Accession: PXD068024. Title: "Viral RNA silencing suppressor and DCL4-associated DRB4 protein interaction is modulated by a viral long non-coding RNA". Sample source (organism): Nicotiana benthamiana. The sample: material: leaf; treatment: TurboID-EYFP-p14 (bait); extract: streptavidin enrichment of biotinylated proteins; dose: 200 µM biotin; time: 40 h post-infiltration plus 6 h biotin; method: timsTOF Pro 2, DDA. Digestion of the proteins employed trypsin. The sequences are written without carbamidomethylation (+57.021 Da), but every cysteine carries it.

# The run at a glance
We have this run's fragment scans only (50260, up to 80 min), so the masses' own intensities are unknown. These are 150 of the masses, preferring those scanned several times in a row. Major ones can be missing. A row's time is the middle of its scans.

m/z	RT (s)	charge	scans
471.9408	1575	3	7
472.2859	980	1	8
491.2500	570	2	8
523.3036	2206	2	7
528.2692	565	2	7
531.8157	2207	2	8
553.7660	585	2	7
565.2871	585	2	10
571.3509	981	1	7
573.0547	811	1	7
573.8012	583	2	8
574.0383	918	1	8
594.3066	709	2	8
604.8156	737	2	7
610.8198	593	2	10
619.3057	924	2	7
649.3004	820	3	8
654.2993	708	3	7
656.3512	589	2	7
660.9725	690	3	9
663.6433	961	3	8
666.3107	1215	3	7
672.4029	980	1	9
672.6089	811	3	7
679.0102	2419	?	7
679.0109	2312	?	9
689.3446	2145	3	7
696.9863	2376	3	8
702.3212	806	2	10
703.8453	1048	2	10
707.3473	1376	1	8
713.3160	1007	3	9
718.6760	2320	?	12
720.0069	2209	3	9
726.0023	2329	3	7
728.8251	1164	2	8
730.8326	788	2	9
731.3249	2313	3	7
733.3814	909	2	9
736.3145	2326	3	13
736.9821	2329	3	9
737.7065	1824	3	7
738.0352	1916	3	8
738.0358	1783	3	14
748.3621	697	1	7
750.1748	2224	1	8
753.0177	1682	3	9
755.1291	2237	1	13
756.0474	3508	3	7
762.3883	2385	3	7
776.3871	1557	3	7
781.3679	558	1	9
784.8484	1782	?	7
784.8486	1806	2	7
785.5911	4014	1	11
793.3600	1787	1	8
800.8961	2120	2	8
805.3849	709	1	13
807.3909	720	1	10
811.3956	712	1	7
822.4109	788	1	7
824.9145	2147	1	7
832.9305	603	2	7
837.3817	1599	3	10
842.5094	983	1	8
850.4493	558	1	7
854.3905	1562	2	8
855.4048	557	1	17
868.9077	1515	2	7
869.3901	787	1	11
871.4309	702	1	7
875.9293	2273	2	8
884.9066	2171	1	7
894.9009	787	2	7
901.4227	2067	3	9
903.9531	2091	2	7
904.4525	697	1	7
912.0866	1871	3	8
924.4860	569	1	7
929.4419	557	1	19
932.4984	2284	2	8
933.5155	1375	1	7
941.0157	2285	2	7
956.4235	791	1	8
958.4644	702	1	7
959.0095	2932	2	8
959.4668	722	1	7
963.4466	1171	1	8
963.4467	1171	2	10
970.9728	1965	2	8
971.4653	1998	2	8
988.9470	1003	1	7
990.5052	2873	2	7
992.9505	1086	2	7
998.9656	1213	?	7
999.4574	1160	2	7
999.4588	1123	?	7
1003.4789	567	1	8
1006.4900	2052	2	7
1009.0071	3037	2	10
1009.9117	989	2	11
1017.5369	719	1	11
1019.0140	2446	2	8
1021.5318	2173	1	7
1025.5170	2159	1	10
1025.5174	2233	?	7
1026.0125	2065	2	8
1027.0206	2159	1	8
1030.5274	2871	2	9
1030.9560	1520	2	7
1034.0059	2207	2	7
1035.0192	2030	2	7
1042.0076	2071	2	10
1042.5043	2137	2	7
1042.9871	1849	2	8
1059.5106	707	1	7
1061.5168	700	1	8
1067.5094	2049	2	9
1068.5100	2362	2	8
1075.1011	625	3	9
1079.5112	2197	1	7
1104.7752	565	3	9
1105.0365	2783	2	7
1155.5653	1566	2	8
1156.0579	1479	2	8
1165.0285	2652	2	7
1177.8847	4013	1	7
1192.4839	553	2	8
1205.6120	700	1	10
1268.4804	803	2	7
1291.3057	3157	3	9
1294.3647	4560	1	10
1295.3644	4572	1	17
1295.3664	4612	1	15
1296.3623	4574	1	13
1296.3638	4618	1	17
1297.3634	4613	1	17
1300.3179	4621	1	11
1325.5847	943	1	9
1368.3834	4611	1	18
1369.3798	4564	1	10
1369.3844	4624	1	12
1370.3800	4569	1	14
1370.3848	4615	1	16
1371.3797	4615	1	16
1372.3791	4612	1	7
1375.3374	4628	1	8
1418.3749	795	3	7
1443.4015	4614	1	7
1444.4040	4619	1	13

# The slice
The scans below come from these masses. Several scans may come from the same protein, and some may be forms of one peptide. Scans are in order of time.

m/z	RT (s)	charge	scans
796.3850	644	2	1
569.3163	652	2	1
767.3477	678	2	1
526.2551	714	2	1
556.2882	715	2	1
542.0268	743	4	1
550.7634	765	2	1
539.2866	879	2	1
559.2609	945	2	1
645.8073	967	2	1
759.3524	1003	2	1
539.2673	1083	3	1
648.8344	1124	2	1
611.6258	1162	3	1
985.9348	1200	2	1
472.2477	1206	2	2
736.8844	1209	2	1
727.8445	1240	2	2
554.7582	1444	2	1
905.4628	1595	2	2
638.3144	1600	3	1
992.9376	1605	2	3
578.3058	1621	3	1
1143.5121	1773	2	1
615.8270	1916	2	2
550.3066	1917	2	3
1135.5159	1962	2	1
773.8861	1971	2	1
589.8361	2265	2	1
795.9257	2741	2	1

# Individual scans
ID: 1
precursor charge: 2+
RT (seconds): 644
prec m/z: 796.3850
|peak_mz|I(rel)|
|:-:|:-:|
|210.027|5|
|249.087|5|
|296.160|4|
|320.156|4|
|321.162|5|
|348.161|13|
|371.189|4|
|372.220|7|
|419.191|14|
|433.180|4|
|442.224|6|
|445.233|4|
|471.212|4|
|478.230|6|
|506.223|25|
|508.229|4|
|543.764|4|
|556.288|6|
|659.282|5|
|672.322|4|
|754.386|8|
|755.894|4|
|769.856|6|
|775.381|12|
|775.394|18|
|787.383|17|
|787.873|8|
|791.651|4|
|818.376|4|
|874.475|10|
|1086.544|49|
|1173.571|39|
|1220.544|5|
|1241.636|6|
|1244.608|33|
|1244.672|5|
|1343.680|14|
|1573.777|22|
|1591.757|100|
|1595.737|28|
Peak identities:
mz,ion
372.220,y4
775.394,y8
874.475,y9 +V
1086.544,y11 +PD
1173.571,y12 +S
1244.608,y13 +A
1343.680,y14 +V
249.087,b2 +TM(+15.99)
348.161,b3 +V
419.191,b4 +A
506.223,b5 +S
1220.544,b12
442.224,y5-NH3
478.230,a5
787.383,precursor-H2O++
787.873,precursor-NH3++
1591.757,precursor
Top candidate: TM(+15.99)VASPDVTTNSPAGK 0.90

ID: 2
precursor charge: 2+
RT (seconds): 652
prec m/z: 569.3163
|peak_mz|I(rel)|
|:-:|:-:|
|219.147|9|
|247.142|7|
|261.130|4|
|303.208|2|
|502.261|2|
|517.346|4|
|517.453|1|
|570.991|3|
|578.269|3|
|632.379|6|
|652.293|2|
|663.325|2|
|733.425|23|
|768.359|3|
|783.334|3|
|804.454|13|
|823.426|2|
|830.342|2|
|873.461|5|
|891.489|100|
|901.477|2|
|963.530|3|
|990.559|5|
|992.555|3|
Peak identities:
mz,ion
303.208,y2 +KR
517.346,y4 +TI
632.379,y5 +D
733.425,y6 +T
804.454,y7 +A
891.489,y8 +S
990.559,y9 +V
247.142,b2 +FV
963.530,b9
219.147,a2
Top candidate: FVSATDTIKR 0.99

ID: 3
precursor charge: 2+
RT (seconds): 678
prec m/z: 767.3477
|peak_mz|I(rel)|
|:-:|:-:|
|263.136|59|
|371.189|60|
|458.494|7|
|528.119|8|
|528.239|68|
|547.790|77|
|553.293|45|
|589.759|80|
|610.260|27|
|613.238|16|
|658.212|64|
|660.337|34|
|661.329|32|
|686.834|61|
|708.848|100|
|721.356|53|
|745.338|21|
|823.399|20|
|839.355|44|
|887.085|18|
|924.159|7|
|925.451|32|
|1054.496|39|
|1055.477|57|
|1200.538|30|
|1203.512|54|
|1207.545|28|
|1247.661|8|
Peak identities:
mz,ion
660.337,y6
823.399,y7 +Y
1200.538,y10 +M(+15.99)ET
263.136,b2 +VY
610.260,b5 +AM(+15.99)E
Top candidate: VYAM(+15.99)ETYPSEATR 0.90

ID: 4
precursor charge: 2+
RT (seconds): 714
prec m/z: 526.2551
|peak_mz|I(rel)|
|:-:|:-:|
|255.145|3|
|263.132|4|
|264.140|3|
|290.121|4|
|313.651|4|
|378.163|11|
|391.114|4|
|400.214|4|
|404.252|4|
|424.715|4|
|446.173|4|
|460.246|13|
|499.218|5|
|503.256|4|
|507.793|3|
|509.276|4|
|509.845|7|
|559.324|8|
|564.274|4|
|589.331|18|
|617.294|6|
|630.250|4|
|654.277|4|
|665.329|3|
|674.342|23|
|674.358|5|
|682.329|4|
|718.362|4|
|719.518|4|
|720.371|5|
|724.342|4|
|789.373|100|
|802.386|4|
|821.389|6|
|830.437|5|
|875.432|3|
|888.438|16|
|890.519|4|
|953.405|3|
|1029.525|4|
Peak identities:
mz,ion
460.246,y4
559.324,y5 +V
674.342,y6 +D
789.373,y7 +D
888.438,y8 +V
378.163,b3 +YVD
Top candidate: YVDDVVEGR 0.99

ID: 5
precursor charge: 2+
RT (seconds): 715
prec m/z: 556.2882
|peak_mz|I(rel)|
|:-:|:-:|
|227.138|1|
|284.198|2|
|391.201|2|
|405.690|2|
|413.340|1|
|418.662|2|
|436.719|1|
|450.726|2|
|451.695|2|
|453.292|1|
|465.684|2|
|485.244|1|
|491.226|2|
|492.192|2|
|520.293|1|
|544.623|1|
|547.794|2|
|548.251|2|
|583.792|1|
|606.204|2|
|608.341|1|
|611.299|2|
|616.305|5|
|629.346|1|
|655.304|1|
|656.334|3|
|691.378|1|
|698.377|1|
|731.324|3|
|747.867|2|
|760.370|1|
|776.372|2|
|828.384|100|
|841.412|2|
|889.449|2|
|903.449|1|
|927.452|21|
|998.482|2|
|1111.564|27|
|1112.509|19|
Peak identities:
mz,ion
616.305,y5
731.324,y6 +D
828.384,y7 +P
927.452,y8 +V
998.482,y9 +A
284.198,b3 +LAV
405.690,y7-H2O++
491.226,y9-NH3++
Top candidate: LAVPDSEQPR 0.99

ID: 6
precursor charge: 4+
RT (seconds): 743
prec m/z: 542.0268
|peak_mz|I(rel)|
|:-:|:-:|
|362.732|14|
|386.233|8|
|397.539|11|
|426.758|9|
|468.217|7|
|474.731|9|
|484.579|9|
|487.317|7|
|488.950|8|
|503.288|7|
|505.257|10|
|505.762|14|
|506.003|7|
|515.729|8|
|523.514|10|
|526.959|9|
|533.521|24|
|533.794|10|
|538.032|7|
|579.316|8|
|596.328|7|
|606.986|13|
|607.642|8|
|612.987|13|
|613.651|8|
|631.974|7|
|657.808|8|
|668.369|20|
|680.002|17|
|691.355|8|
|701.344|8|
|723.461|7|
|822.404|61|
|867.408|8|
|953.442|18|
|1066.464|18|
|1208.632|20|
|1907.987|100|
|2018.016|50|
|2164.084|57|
Peak identities:
mz,ion
487.317,y4
723.461,y6 +VH
668.369,y12++
526.959,y14+++ +DK
612.987,y16+++ +EE
1907.987,y17 +A
953.442,b17++
2018.016,y18-H2O
Top candidate: (+42.01)-SQAEEDKKPSGDQVHINLK 0.90

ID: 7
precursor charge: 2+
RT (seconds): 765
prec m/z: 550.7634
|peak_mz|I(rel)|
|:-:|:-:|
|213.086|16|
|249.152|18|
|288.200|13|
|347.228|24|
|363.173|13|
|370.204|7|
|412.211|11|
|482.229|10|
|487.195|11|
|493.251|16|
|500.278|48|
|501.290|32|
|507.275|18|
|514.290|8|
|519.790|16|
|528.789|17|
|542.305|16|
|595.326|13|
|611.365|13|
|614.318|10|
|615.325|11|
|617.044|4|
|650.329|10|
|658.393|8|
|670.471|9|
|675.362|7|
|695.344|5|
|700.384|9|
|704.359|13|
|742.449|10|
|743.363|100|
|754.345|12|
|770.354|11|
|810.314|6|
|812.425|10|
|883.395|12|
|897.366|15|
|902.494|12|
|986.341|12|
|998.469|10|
Peak identities:
mz,ion
288.200,y2 +LR
500.278,y4 +PD
614.318,y5 +N
743.363,y6 +E
493.251,y8++ +LE
487.195,b4
363.173,y6-H2O++
Top candidate: DLEENPDLR 0.99

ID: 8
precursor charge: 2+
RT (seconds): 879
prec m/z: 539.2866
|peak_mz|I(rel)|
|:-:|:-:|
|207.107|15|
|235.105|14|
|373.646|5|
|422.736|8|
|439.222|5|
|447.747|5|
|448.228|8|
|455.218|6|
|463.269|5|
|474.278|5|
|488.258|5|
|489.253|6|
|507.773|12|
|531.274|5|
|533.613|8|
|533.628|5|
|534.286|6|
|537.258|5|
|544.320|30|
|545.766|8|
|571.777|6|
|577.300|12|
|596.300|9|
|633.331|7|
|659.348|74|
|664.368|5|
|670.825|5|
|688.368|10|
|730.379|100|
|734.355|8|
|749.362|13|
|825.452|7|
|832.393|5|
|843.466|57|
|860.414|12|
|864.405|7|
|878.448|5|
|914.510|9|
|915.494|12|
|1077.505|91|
Peak identities:
mz,ion
544.320,y5
659.348,y6 +D
730.379,y7 +A
843.466,y8 +L
914.510,y9 +A
235.105,b2 +YA
825.452,y8-H2O
Top candidate: YALADAQVAR 0.99

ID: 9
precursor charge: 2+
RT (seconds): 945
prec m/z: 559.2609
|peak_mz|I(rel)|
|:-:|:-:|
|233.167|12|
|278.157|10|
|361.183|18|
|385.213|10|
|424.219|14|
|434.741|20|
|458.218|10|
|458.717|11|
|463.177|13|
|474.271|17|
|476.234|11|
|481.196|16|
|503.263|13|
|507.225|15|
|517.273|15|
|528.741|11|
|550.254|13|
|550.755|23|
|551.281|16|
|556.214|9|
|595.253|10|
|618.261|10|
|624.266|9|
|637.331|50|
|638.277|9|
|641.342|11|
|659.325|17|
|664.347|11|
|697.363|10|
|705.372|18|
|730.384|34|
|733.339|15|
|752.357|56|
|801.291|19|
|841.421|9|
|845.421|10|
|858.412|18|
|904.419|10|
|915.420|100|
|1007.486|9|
Peak identities:
mz,ion
361.183,y3 +EGR
474.271,y4 +L
637.331,y5 +Y
752.357,y6 +D
915.420,y7 +Y
458.218,y7++
481.196,b4
463.177,b4-H2O
550.254,precursor-H2O++
550.755,precursor-NH3++
458.717,y7++ iso1
Top candidate: TTYDYLEGR 0.99

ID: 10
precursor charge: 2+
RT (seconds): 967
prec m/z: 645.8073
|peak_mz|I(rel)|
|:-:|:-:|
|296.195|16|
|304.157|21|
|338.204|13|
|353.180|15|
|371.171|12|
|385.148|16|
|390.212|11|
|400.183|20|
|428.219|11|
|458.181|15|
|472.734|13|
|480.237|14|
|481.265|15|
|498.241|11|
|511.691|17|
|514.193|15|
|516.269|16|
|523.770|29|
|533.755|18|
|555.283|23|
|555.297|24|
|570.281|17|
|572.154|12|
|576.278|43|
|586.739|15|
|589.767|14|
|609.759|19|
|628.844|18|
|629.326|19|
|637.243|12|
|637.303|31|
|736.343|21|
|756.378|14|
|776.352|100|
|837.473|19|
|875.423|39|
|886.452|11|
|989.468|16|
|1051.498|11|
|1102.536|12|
Peak identities:
mz,ion
390.212,y3 +SQR
576.278,y5 +AD
776.352,y7 +EA
875.423,y8 +V
989.468,y9 +N
1102.536,y10 +L
498.241,b5-NH3
637.303,precursor-NH3++
Top candidate: GMLNVEAADSQR 0.99

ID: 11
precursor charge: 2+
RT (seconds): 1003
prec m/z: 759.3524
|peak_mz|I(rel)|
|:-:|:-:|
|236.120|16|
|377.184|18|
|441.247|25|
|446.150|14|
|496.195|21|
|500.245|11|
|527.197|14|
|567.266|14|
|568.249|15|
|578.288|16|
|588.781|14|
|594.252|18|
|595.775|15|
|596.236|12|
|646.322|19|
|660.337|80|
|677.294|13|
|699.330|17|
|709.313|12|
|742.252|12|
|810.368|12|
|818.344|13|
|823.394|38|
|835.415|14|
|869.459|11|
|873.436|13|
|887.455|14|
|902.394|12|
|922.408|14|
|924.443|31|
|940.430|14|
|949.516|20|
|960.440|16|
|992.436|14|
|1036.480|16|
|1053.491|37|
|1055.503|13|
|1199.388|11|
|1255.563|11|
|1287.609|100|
Peak identities:
mz,ion
660.337,y6
823.394,y7 +Y
924.443,y8 +T
1053.491,y9 +E
1255.563,y11 +AM
594.252,b5
677.294,b6-H2O
Top candidate: VYAMETYPSEATR 0.90

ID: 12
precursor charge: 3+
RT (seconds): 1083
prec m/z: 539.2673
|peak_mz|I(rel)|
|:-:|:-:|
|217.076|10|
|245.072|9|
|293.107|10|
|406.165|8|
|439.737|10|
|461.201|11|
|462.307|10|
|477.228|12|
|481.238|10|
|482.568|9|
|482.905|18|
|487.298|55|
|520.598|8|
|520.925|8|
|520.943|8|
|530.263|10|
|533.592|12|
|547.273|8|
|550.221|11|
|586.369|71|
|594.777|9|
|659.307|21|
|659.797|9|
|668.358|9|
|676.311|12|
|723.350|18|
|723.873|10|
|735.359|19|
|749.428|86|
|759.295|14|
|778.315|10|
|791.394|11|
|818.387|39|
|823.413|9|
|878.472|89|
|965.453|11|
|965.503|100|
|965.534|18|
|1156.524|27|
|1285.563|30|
Peak identities:
mz,ion
594.777,y10++
659.307,y11++ +E
723.350,y12++ +K
482.568,y12+++
1156.524,b10
1285.563,b11 +E
735.359,b13++ +LA
533.592,precursor-NH3+++
Top candidate: GLKEDFEEHAELAK 0.90

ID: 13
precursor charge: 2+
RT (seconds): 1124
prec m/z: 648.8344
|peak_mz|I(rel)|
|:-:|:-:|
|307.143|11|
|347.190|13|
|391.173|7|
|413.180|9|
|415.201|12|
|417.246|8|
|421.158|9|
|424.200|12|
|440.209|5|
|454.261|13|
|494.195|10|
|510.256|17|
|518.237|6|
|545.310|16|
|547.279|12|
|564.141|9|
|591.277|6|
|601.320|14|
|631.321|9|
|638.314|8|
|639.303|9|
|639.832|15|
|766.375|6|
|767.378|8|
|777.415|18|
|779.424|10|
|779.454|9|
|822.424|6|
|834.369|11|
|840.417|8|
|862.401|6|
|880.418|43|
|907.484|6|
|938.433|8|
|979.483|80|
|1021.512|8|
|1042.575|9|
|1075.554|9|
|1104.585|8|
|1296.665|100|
Peak identities:
mz,ion
347.190,y3 +AEK
510.256,y4 +Y
638.314,y6 +AG
766.375,y7 +Q
880.418,y8 +N
979.483,y9 +V
417.246,b4
1021.512,b10
862.401,y8-H2O
1075.554,y10-NH3
639.832,precursor-H2O++
1296.665,precursor
Top candidate: GFIVNQAGYAEK 0.99

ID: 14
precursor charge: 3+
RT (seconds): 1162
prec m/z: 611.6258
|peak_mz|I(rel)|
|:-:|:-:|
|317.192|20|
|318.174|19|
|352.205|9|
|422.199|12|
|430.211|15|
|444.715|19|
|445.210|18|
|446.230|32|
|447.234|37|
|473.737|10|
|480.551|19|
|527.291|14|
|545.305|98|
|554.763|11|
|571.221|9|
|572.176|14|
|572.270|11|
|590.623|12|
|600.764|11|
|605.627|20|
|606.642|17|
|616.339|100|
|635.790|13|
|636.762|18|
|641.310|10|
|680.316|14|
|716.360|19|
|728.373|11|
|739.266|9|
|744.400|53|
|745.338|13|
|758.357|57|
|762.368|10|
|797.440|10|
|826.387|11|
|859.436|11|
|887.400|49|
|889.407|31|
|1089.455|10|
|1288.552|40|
Peak identities:
mz,ion
317.192,y3 +AAR
446.230,y4 +E
545.305,y5 +V
616.339,y6 +A
744.400,y7 +Q
859.436,y8 +D
430.211,y8++
473.737,y9++ +S
758.357,b6
887.400,b7 +E
1089.455,b9 +SD
1288.552,b11 +QA
527.291,y5-H2O
635.790,b11-H2O++
605.627,precursor-H2O+++
Top candidate: THLYGWESDQAVEAAR 0.99

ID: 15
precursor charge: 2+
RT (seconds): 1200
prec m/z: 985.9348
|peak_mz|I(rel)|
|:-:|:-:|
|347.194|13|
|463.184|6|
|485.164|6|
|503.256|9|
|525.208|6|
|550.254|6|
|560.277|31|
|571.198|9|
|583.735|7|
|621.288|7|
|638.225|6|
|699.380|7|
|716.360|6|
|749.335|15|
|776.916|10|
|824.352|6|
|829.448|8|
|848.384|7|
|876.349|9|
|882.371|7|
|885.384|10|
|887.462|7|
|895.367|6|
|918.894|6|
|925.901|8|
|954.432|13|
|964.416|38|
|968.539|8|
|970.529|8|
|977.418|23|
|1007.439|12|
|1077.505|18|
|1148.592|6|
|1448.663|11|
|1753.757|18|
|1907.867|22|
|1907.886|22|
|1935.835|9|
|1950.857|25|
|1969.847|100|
Peak identities:
mz,ion
347.194,y3 +AEK
749.335,y7
964.416,y9 +SQ
1077.505,y10 +L
1448.663,y13 +ENQ
885.384,y16++ +SSF
1007.439,b9
876.349,b8-H2O
977.418,precursor-NH3++
Top candidate: NSSSFENQLSQEASDAEK 0.90

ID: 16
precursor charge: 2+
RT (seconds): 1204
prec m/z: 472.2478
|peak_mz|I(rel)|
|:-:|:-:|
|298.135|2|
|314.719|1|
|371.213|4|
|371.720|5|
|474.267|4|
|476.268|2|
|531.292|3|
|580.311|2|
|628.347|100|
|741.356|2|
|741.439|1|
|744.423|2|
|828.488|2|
Peak identities:
mz,ion
474.267,y4
531.292,y5 +G
628.347,y6 +P
741.439,y7 +L
371.213,y7++
298.135,b3-H2O
Top candidate: DSLPGMPVK 0.99

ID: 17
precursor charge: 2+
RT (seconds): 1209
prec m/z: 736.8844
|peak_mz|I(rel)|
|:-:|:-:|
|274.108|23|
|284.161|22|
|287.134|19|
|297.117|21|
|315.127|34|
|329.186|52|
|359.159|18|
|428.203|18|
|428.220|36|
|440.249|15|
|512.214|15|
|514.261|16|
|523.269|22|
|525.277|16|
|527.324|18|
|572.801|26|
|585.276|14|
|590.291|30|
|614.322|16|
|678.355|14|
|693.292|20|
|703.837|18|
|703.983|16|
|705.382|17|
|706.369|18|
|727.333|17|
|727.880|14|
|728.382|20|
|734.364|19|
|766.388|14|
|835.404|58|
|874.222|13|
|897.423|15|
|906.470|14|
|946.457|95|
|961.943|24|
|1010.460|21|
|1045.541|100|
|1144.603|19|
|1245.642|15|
Peak identities:
mz,ion
590.291,y5
946.457,y9
1045.541,y10 +V
523.269,y10++
1144.603,y11 +V
572.801,y11++
1245.642,y12 +T
329.186,b3 +VQT
527.324,b5 +VV
287.134,y2-NH3
514.261,y10-H2O++
614.322,y12-H2O++
678.355,y13-H2O++
727.880,precursor-H2O++
728.382,precursor-NH3++
Top candidate: VQTVVGDIATQGER 0.45; VQTVVGDLATQGER 0.45
Leucine and isoleucine cannot be told apart here.

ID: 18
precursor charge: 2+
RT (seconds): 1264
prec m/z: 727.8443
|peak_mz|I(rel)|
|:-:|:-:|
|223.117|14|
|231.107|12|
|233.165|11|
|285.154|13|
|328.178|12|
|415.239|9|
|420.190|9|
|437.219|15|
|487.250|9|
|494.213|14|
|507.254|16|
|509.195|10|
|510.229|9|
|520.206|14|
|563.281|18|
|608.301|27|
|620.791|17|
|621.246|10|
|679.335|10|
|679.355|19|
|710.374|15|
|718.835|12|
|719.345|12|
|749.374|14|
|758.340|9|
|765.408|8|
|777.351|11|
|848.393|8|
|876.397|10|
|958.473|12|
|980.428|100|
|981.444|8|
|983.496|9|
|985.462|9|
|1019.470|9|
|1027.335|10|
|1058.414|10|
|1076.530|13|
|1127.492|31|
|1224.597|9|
Peak identities:
mz,ion
507.254,y5
608.301,y6 +T
679.335,y7 +A
980.428,y10 +GDE
1127.492,y11 +F
620.791,y12++ +L
1019.470,b10
758.340,b7-H2O
718.835,precursor-H2O++
Top candidate: DVLFGDEATASSSR 0.99

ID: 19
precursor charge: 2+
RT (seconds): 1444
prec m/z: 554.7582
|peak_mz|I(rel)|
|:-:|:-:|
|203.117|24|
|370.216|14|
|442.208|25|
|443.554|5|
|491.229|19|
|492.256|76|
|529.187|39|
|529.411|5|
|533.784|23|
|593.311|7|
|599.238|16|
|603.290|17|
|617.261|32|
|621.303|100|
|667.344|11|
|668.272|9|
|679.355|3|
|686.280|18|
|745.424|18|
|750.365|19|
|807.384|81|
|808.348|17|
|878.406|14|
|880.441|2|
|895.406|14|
Peak identities:
mz,ion
492.256,y4
621.303,y5 +E
807.384,y6 +W
878.406,y7 +A
617.261,b5
603.290,y5-H2O
599.238,b5-H2O
686.280,b6-H2O
Top candidate: ETAWESVMR 0.99

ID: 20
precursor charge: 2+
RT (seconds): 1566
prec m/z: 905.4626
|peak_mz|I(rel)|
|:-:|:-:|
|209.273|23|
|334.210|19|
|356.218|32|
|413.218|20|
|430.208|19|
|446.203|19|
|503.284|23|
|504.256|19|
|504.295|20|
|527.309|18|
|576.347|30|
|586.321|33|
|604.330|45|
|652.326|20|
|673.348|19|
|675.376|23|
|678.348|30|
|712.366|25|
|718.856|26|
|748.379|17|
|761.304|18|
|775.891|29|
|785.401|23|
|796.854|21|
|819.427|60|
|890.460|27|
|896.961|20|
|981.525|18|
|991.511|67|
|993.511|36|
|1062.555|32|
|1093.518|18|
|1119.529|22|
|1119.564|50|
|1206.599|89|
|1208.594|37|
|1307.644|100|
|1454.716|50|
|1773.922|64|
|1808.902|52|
Peak identities:
mz,ion
890.460,y8
991.511,y9 +T
1119.564,y11 +GA
1206.599,y12 +S
1307.644,y13 +T
1454.716,y14 +F
356.218,b3 +EII
503.284,b4 +F
604.330,b5 +T
819.427,b8 +SGA
718.856,y14-H2O++
775.891,y15-NH3++
586.321,b5-H2O
896.961,precursor-NH3++
Top candidate: EIIFTSGATESNNISVK 0.90

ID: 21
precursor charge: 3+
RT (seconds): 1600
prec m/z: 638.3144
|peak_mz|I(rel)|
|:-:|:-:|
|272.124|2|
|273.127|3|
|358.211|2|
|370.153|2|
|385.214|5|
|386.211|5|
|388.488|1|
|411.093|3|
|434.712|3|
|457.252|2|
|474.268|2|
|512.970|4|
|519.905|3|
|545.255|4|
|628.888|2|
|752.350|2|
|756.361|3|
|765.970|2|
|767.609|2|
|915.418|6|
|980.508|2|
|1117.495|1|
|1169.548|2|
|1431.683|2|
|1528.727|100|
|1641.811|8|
Relative to scan 9, the neutral mass is about 795.41 Da heavier. Recurring here: scan 9's y4, y6 and y7.
Peak identities:
mz,ion
474.268,y4
752.350,y6 +DY
915.418,y7 +Y
1431.683,y12
1528.727,y13 +P
1641.811,y14 +I
272.124,b3 +N(+0.98)GV
385.214,b4 +I
756.361,y13-NH3++
980.508,b10-H2O
Top candidate: N(+0.98)GVIPADKTTYDYLEGR 0.90

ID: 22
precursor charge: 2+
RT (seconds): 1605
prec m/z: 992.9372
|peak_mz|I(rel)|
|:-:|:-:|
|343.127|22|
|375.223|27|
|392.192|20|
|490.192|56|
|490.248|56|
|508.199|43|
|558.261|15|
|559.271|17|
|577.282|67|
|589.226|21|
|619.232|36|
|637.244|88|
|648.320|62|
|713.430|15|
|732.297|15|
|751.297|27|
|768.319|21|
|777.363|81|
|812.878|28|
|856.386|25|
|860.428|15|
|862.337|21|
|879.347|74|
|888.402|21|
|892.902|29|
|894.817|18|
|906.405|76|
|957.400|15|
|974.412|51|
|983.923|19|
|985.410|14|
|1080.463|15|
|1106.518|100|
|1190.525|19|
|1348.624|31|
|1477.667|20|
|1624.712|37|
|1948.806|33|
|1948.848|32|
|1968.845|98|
Peak identities:
mz,ion
375.223,y3 +VEK
490.248,y4 +D
577.282,y5 +S
648.320,y6 +A
777.363,y7 +E
906.405,y8 +E
1106.518,y10 +LS
1348.624,y12 +NQ
1477.667,y13 +E
812.878,y14++ +F
856.386,y15++ +S
508.199,b5
637.244,b6 +E
751.297,b7 +N
879.347,b8 +Q
559.271,y5-H2O
888.402,y8-H2O
343.127,b4-H2O
490.192,b5-H2O
619.232,b6-H2O
974.412,b9-H2O
983.923,precursor-H2O++
Top candidate: DSASFENQLSEEASDVEK 0.99

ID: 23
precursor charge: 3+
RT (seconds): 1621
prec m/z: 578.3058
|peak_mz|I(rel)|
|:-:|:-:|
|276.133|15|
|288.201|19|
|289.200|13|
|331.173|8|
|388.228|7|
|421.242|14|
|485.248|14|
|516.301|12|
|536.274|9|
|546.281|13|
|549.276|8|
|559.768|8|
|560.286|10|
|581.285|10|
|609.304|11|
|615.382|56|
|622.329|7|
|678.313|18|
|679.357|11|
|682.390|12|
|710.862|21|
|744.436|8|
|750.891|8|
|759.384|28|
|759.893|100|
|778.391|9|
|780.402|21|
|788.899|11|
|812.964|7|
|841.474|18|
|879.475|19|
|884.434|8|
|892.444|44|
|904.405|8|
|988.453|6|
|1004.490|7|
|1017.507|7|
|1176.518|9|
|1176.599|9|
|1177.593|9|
Peak identities:
mz,ion
288.201,y2 +IR
615.382,y5 +VID
744.436,y6 +E
841.474,y7 +P
421.242,y7++
560.286,y9++ +YD
1176.599,y10 +G
759.893,y13++ +VDK
892.444,b8
559.768,b10++ +PE
609.304,b11++ +V
750.891,y13-H2O++
1177.593,y10 iso1
Top candidate: TLVDKGYDPEVIDIR 0.99

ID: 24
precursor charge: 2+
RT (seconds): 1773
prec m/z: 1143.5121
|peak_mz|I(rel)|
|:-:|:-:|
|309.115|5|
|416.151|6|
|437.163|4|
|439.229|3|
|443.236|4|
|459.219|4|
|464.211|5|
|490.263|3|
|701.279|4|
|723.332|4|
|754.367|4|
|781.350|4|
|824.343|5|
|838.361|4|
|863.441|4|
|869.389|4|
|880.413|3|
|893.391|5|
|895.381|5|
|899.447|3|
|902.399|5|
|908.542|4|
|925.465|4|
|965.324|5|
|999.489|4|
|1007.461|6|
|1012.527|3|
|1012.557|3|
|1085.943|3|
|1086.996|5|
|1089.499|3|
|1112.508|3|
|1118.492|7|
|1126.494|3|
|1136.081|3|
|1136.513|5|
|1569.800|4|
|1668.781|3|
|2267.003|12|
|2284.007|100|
Peak identities:
mz,ion
723.332,y7
895.381,y9 +DG
754.367,b9-NH3
1112.508,b13-H2O
Top candidate: GMAGGLNGINSSAM(+15.99)IDGGEFDGAK selected as M+1 0.50; GM(+15.99)AGGLN(+0.98)GINSSAMIDGGEFDGAK 0.05

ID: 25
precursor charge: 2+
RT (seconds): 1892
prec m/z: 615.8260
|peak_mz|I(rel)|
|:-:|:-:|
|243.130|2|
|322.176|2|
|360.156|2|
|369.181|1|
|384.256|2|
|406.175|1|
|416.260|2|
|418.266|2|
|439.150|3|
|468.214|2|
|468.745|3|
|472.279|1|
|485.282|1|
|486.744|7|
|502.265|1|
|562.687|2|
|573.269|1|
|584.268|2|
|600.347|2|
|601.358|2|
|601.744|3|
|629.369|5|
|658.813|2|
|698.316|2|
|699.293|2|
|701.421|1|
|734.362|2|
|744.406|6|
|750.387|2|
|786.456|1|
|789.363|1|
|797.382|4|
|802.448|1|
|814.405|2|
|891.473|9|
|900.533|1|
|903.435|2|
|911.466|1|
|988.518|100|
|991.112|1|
Peak identities:
mz,ion
416.260,y3 +IQR
629.369,y5 +NV
744.406,y6 +D
891.473,y7 +F
988.518,y8 +P
243.130,b2 +EL
322.176,b3-H2O
584.268,b5-H2O
698.316,b6-H2O
699.293,b6-NH3
797.382,b7-H2O
911.466,b8-NH3
360.156,int(PFD)
573.269,int(PFDNV)
Top candidate: ELPFDNVIQR 0.99

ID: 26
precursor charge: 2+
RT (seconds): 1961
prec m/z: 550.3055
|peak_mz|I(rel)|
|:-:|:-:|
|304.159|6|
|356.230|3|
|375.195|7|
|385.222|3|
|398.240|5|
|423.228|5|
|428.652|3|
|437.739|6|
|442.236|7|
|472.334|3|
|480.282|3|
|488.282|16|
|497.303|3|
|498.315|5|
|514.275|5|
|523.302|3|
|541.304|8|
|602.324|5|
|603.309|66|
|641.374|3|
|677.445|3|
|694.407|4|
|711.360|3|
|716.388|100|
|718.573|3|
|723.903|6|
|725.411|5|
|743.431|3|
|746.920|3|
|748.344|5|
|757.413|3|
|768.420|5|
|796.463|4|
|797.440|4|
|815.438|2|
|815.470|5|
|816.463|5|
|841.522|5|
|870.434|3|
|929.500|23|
Peak identities:
mz,ion
304.159,y2 +ER
375.195,y3 +A
488.282,y4 +I
603.309,y5 +D
716.388,y6 +L
815.470,y7 +V
929.500,y8 +N
497.303,b5
725.411,b7 +DI
796.463,b8 +A
797.440,y7-H2O
480.282,b5-NH3
541.304,precursor-H2O++
Top candidate: GLNVLDIAER 0.99

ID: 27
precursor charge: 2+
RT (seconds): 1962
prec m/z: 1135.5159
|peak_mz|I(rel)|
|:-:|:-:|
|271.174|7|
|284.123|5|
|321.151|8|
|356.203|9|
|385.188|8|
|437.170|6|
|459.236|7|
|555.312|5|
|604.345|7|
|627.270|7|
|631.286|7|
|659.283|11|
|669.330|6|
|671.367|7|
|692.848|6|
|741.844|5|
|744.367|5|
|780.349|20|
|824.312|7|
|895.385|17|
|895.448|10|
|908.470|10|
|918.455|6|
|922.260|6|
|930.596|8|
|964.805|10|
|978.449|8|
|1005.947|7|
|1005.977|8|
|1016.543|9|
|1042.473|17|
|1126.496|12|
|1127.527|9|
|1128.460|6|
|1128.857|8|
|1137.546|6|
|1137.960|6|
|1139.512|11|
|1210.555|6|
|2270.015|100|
Peak identities:
mz,ion
780.349,y8
895.385,y9 +D
1139.512,y11 +MI
1210.555,y12 +A
1005.947,y21++
659.283,b8
1042.473,b12-H2O
631.286,a8
1126.496,precursor-H2O++
2270.015,precursor
Top candidate: GMAGGLN(+0.98)GINSSAMIDGGEFDGAK 0.75; GMAGGLNGINSSAMIDGGEFDGAK selected as M+1 0.15
Deamidation and a 13C precursor both add about 1 Da.

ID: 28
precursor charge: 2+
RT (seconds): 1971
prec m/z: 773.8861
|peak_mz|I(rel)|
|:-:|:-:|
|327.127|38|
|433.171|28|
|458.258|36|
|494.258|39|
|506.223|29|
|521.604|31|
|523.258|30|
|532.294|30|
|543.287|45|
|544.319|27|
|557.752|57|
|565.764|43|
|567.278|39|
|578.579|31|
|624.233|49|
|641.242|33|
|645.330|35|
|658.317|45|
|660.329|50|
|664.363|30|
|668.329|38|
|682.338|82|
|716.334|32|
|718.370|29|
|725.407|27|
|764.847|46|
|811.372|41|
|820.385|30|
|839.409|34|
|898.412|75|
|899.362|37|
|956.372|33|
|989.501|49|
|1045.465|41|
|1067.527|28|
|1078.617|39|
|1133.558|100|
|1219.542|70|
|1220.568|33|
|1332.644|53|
Peak identities:
mz,ion
682.338,y6
811.372,y7 +E
898.412,y8 +S
1045.465,y9 +F
1219.542,y11 +SS
1332.644,y12 +L
557.752,y10-H2O++
658.317,y12-NH3++
718.370,b7-H2O
Top candidate: TILSSFSEYDSAVK 0.90

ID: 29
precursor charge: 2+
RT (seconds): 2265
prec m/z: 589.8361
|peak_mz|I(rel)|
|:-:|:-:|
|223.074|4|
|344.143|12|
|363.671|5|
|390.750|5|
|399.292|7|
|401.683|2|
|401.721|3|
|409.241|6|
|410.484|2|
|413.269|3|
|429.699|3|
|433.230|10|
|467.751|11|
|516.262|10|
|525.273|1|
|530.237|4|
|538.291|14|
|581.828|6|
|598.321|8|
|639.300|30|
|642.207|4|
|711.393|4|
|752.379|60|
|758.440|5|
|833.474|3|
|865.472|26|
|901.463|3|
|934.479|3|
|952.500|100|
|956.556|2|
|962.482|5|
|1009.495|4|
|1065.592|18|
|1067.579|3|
Peak identities:
mz,ion
409.241,y3 +VYK
639.300,y5 +DD
752.379,y6 +I
865.472,y7 +L
433.230,y7++
952.500,y8 +S
1065.592,y9 +L
934.479,y8-H2O
467.751,y8-H2O++
344.143,int(IDD)
Top candidate: LLSLIDDVYK 0.99

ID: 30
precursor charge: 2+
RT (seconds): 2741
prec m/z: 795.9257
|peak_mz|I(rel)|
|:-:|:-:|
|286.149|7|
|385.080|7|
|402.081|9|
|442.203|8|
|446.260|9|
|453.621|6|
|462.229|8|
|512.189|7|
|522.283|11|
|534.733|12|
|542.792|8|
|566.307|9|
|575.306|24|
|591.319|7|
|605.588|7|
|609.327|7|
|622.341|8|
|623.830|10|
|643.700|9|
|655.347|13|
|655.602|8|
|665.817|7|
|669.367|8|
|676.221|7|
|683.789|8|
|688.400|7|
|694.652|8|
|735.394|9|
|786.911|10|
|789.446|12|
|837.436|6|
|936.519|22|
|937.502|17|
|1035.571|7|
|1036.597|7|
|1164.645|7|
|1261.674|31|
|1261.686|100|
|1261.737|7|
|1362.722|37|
Peak identities:
mz,ion
462.229,y4
575.306,y5 +L
688.400,y6 +L
789.446,y7 +T
936.519,y8 +F
1035.571,y9 +V
1164.645,y10 +E
1261.674,y11 +P
1362.722,y12 +T
622.341,y11-H2O++
786.911,precursor-H2O++
Top candidate: DLTPEVFTLLNSNK 0.99

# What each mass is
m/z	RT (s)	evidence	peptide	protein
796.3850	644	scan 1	TM(+15.99)VASPDVTTNSPAGK	NADPH-protochlorophyllide oxidoreductase (A0A1U7WK94)
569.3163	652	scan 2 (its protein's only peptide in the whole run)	FVSATDTIKR	Vacuolar protein sorting-associated protein 51 homolog (A0A1U7XLS8) (rests on one peptide)
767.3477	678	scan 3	VYAM(+15.99)ETYPSEATR	Homeobox-DDT domain protein RLT1 (A0A1S3XL25)
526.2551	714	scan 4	YVDDVVEGR	Eukaryotic translation initiation factor 3 subunit F (A0A1S3ZLB1)
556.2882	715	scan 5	LAVPDSEQPR	Uncharacterized protein At3g06530 isoform X1 (A0A1U7XJQ5)
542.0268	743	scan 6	(+42.01)-SQAEEDKKPSGDQVHINLK	Small ubiquitin-related modifier (A0A1U7Y3C7)
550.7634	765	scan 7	DLEENPDLR	60S ribosomal export protein NMD3 (A0A1S4BB49)
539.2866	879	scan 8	YALADAQVAR	60S ribosomal export protein NMD3 (A0A1S4BB49)
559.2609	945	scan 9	TTYDYLEGR	3-isopropylmalate dehydratase large subunit, chloroplastic-like (A0AC58SN93)
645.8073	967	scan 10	GMLNVEAADSQR	Uncharacterized protein At3g06530 isoform X1 (A0A1U7XJQ5)
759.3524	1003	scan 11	VYAMETYPSEATR	Homeobox-DDT domain protein RLT1 (A0A1S3XL25)
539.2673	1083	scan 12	GLKEDFEEHAELAK	Acyl-CoA-binding protein (A0A1U7YU43)
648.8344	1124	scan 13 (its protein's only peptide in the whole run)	GFIVNQAGYAEK	Sorting nexin 2B-like isoform X1 (A0A1U7XIF1) (rests on one peptide)
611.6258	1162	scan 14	THLYGWESDQAVEAAR	cysteine desulfurase (A0A1U7XKM0)
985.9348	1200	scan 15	NSSSFENQLSQEASDAEK	a variant or close relative of NADPH-protochlorophyllide oxidoreductase (A0A1U7WK94)
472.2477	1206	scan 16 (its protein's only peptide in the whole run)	DSLPGMPVK	Proteinase inhibitor (U3MY90) (rests on one peptide)
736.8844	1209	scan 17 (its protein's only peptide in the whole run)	VQTVVGDIATQGER (I or L uncertain)	Multiple C2 and transmembrane domain-containing protein 2-like (A0A1U7Y9C0) (rests on one peptide)
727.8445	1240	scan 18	DVLFGDEATASSSR	AP-3 complex subunit delta (A0A1U7VMC7)
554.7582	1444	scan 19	ETAWESVMR	Protein transport protein Sec24-like At3g07100 (A0A1U7WHW5)
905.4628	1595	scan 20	EIIFTSGATESNNISVK	cysteine desulfurase (A0A1U7XKM0)
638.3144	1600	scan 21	N(+0.98)GVIPADKTTYDYLEGR	3-isopropylmalate dehydratase large subunit, chloroplastic-like (A0AC58SN93)
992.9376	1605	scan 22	DSASFENQLSEEASDVEK	NADPH-protochlorophyllide oxidoreductase (A0A1U7WK94)
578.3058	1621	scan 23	TLVDKGYDPEVIDIR	pyruvate dehydrogenase (acetyl-transferring) (A0A1U7X999)
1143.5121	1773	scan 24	GMAGGLNGINSSAM(+15.99)IDGGEFDGAK selected as M+1 (uncertain)	NADPH-protochlorophyllide oxidoreductase (A0A1U7WK94), if the peptide is right
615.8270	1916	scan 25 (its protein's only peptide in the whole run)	ELPFDNVIQR	Protein ROOT PRIMORDIUM DEFECTIVE 1 (A0A1U7UWE1) (rests on one peptide)
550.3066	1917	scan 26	GLNVLDIAER	Homeobox-DDT domain protein RLT1 (A0A1S3XL25)
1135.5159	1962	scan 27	GMAGGLN(+0.98)GINSSAMIDGGEFDGAK (uncertain)	NADPH-protochlorophyllide oxidoreductase (A0A1U7WK94)
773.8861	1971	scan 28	TILSSFSEYDSAVK	AP-3 complex subunit delta (A0A1U7VMC7)
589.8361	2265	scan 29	LLSLIDDVYK	Eukaryotic translation initiation factor 3 subunit F (A0A1S3ZLB1)
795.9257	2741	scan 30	DLTPEVFTLLNSNK	AP-3 complex subunit delta (A0A1U7VMC7)

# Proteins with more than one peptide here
- Scans 1, 15, 22 and 27: 4 peptides of NADPH-protochlorophyllide oxidoreductase (LOC104224690, A0A1U7WK94, Nicotiana sylvestris) or of its close relatives. Scan 24 may belong here too.
- Scans 3, 11 and 26: 2 peptides of Homeobox-DDT domain protein RLT1 (LOC107766373, A0A1S3XL25, Nicotiana tabacum). These scans cover residues 40-52 and 708-717 of its 1679 residues.
- Scans 4 and 29: 2 peptides of Eukaryotic translation initiation factor 3 subunit F (LOC107787937, A0A1S3ZLB1, Nicotiana tabacum). These scans cover residues 203-221 of its 285 residues.
- Scans 5 and 10: 2 peptides of Uncharacterized protein At3g06530 isoform X1 (LOC104234789, A0A1U7XJQ5, Nicotiana sylvestris). These scans cover residues 12-21 and 489-500 of its 2150 residues.
- Scans 7 and 8: 2 peptides of 60S ribosomal export protein NMD3 (LOC107806458, A0A1S4BB49, Nicotiana tabacum). These scans cover residues 256-265 and 371-379 of its 430 residues.
- Scans 9 and 21: 2 peptides of 3-isopropylmalate dehydratase large subunit, chloroplastic-like (LOC107830165, A0AC58SN93, Nicotiana tabacum). These scans cover residues 300-316 of its 508 residues.
- Scans 14 and 20: 2 peptides of cysteine desulfurase (LOC104239622, A0A1U7XKM0, Nicotiana sylvestris). These scans cover residues 91-106 and 119-135 of its 456 residues.
- Scans 18, 28 and 30: 3 peptides of AP-3 complex subunit delta (LOC104214964, A0A1U7VMC7, Nicotiana sylvestris). These scans cover residues 146-159, 282-295 and 853-866 of its 971 residues.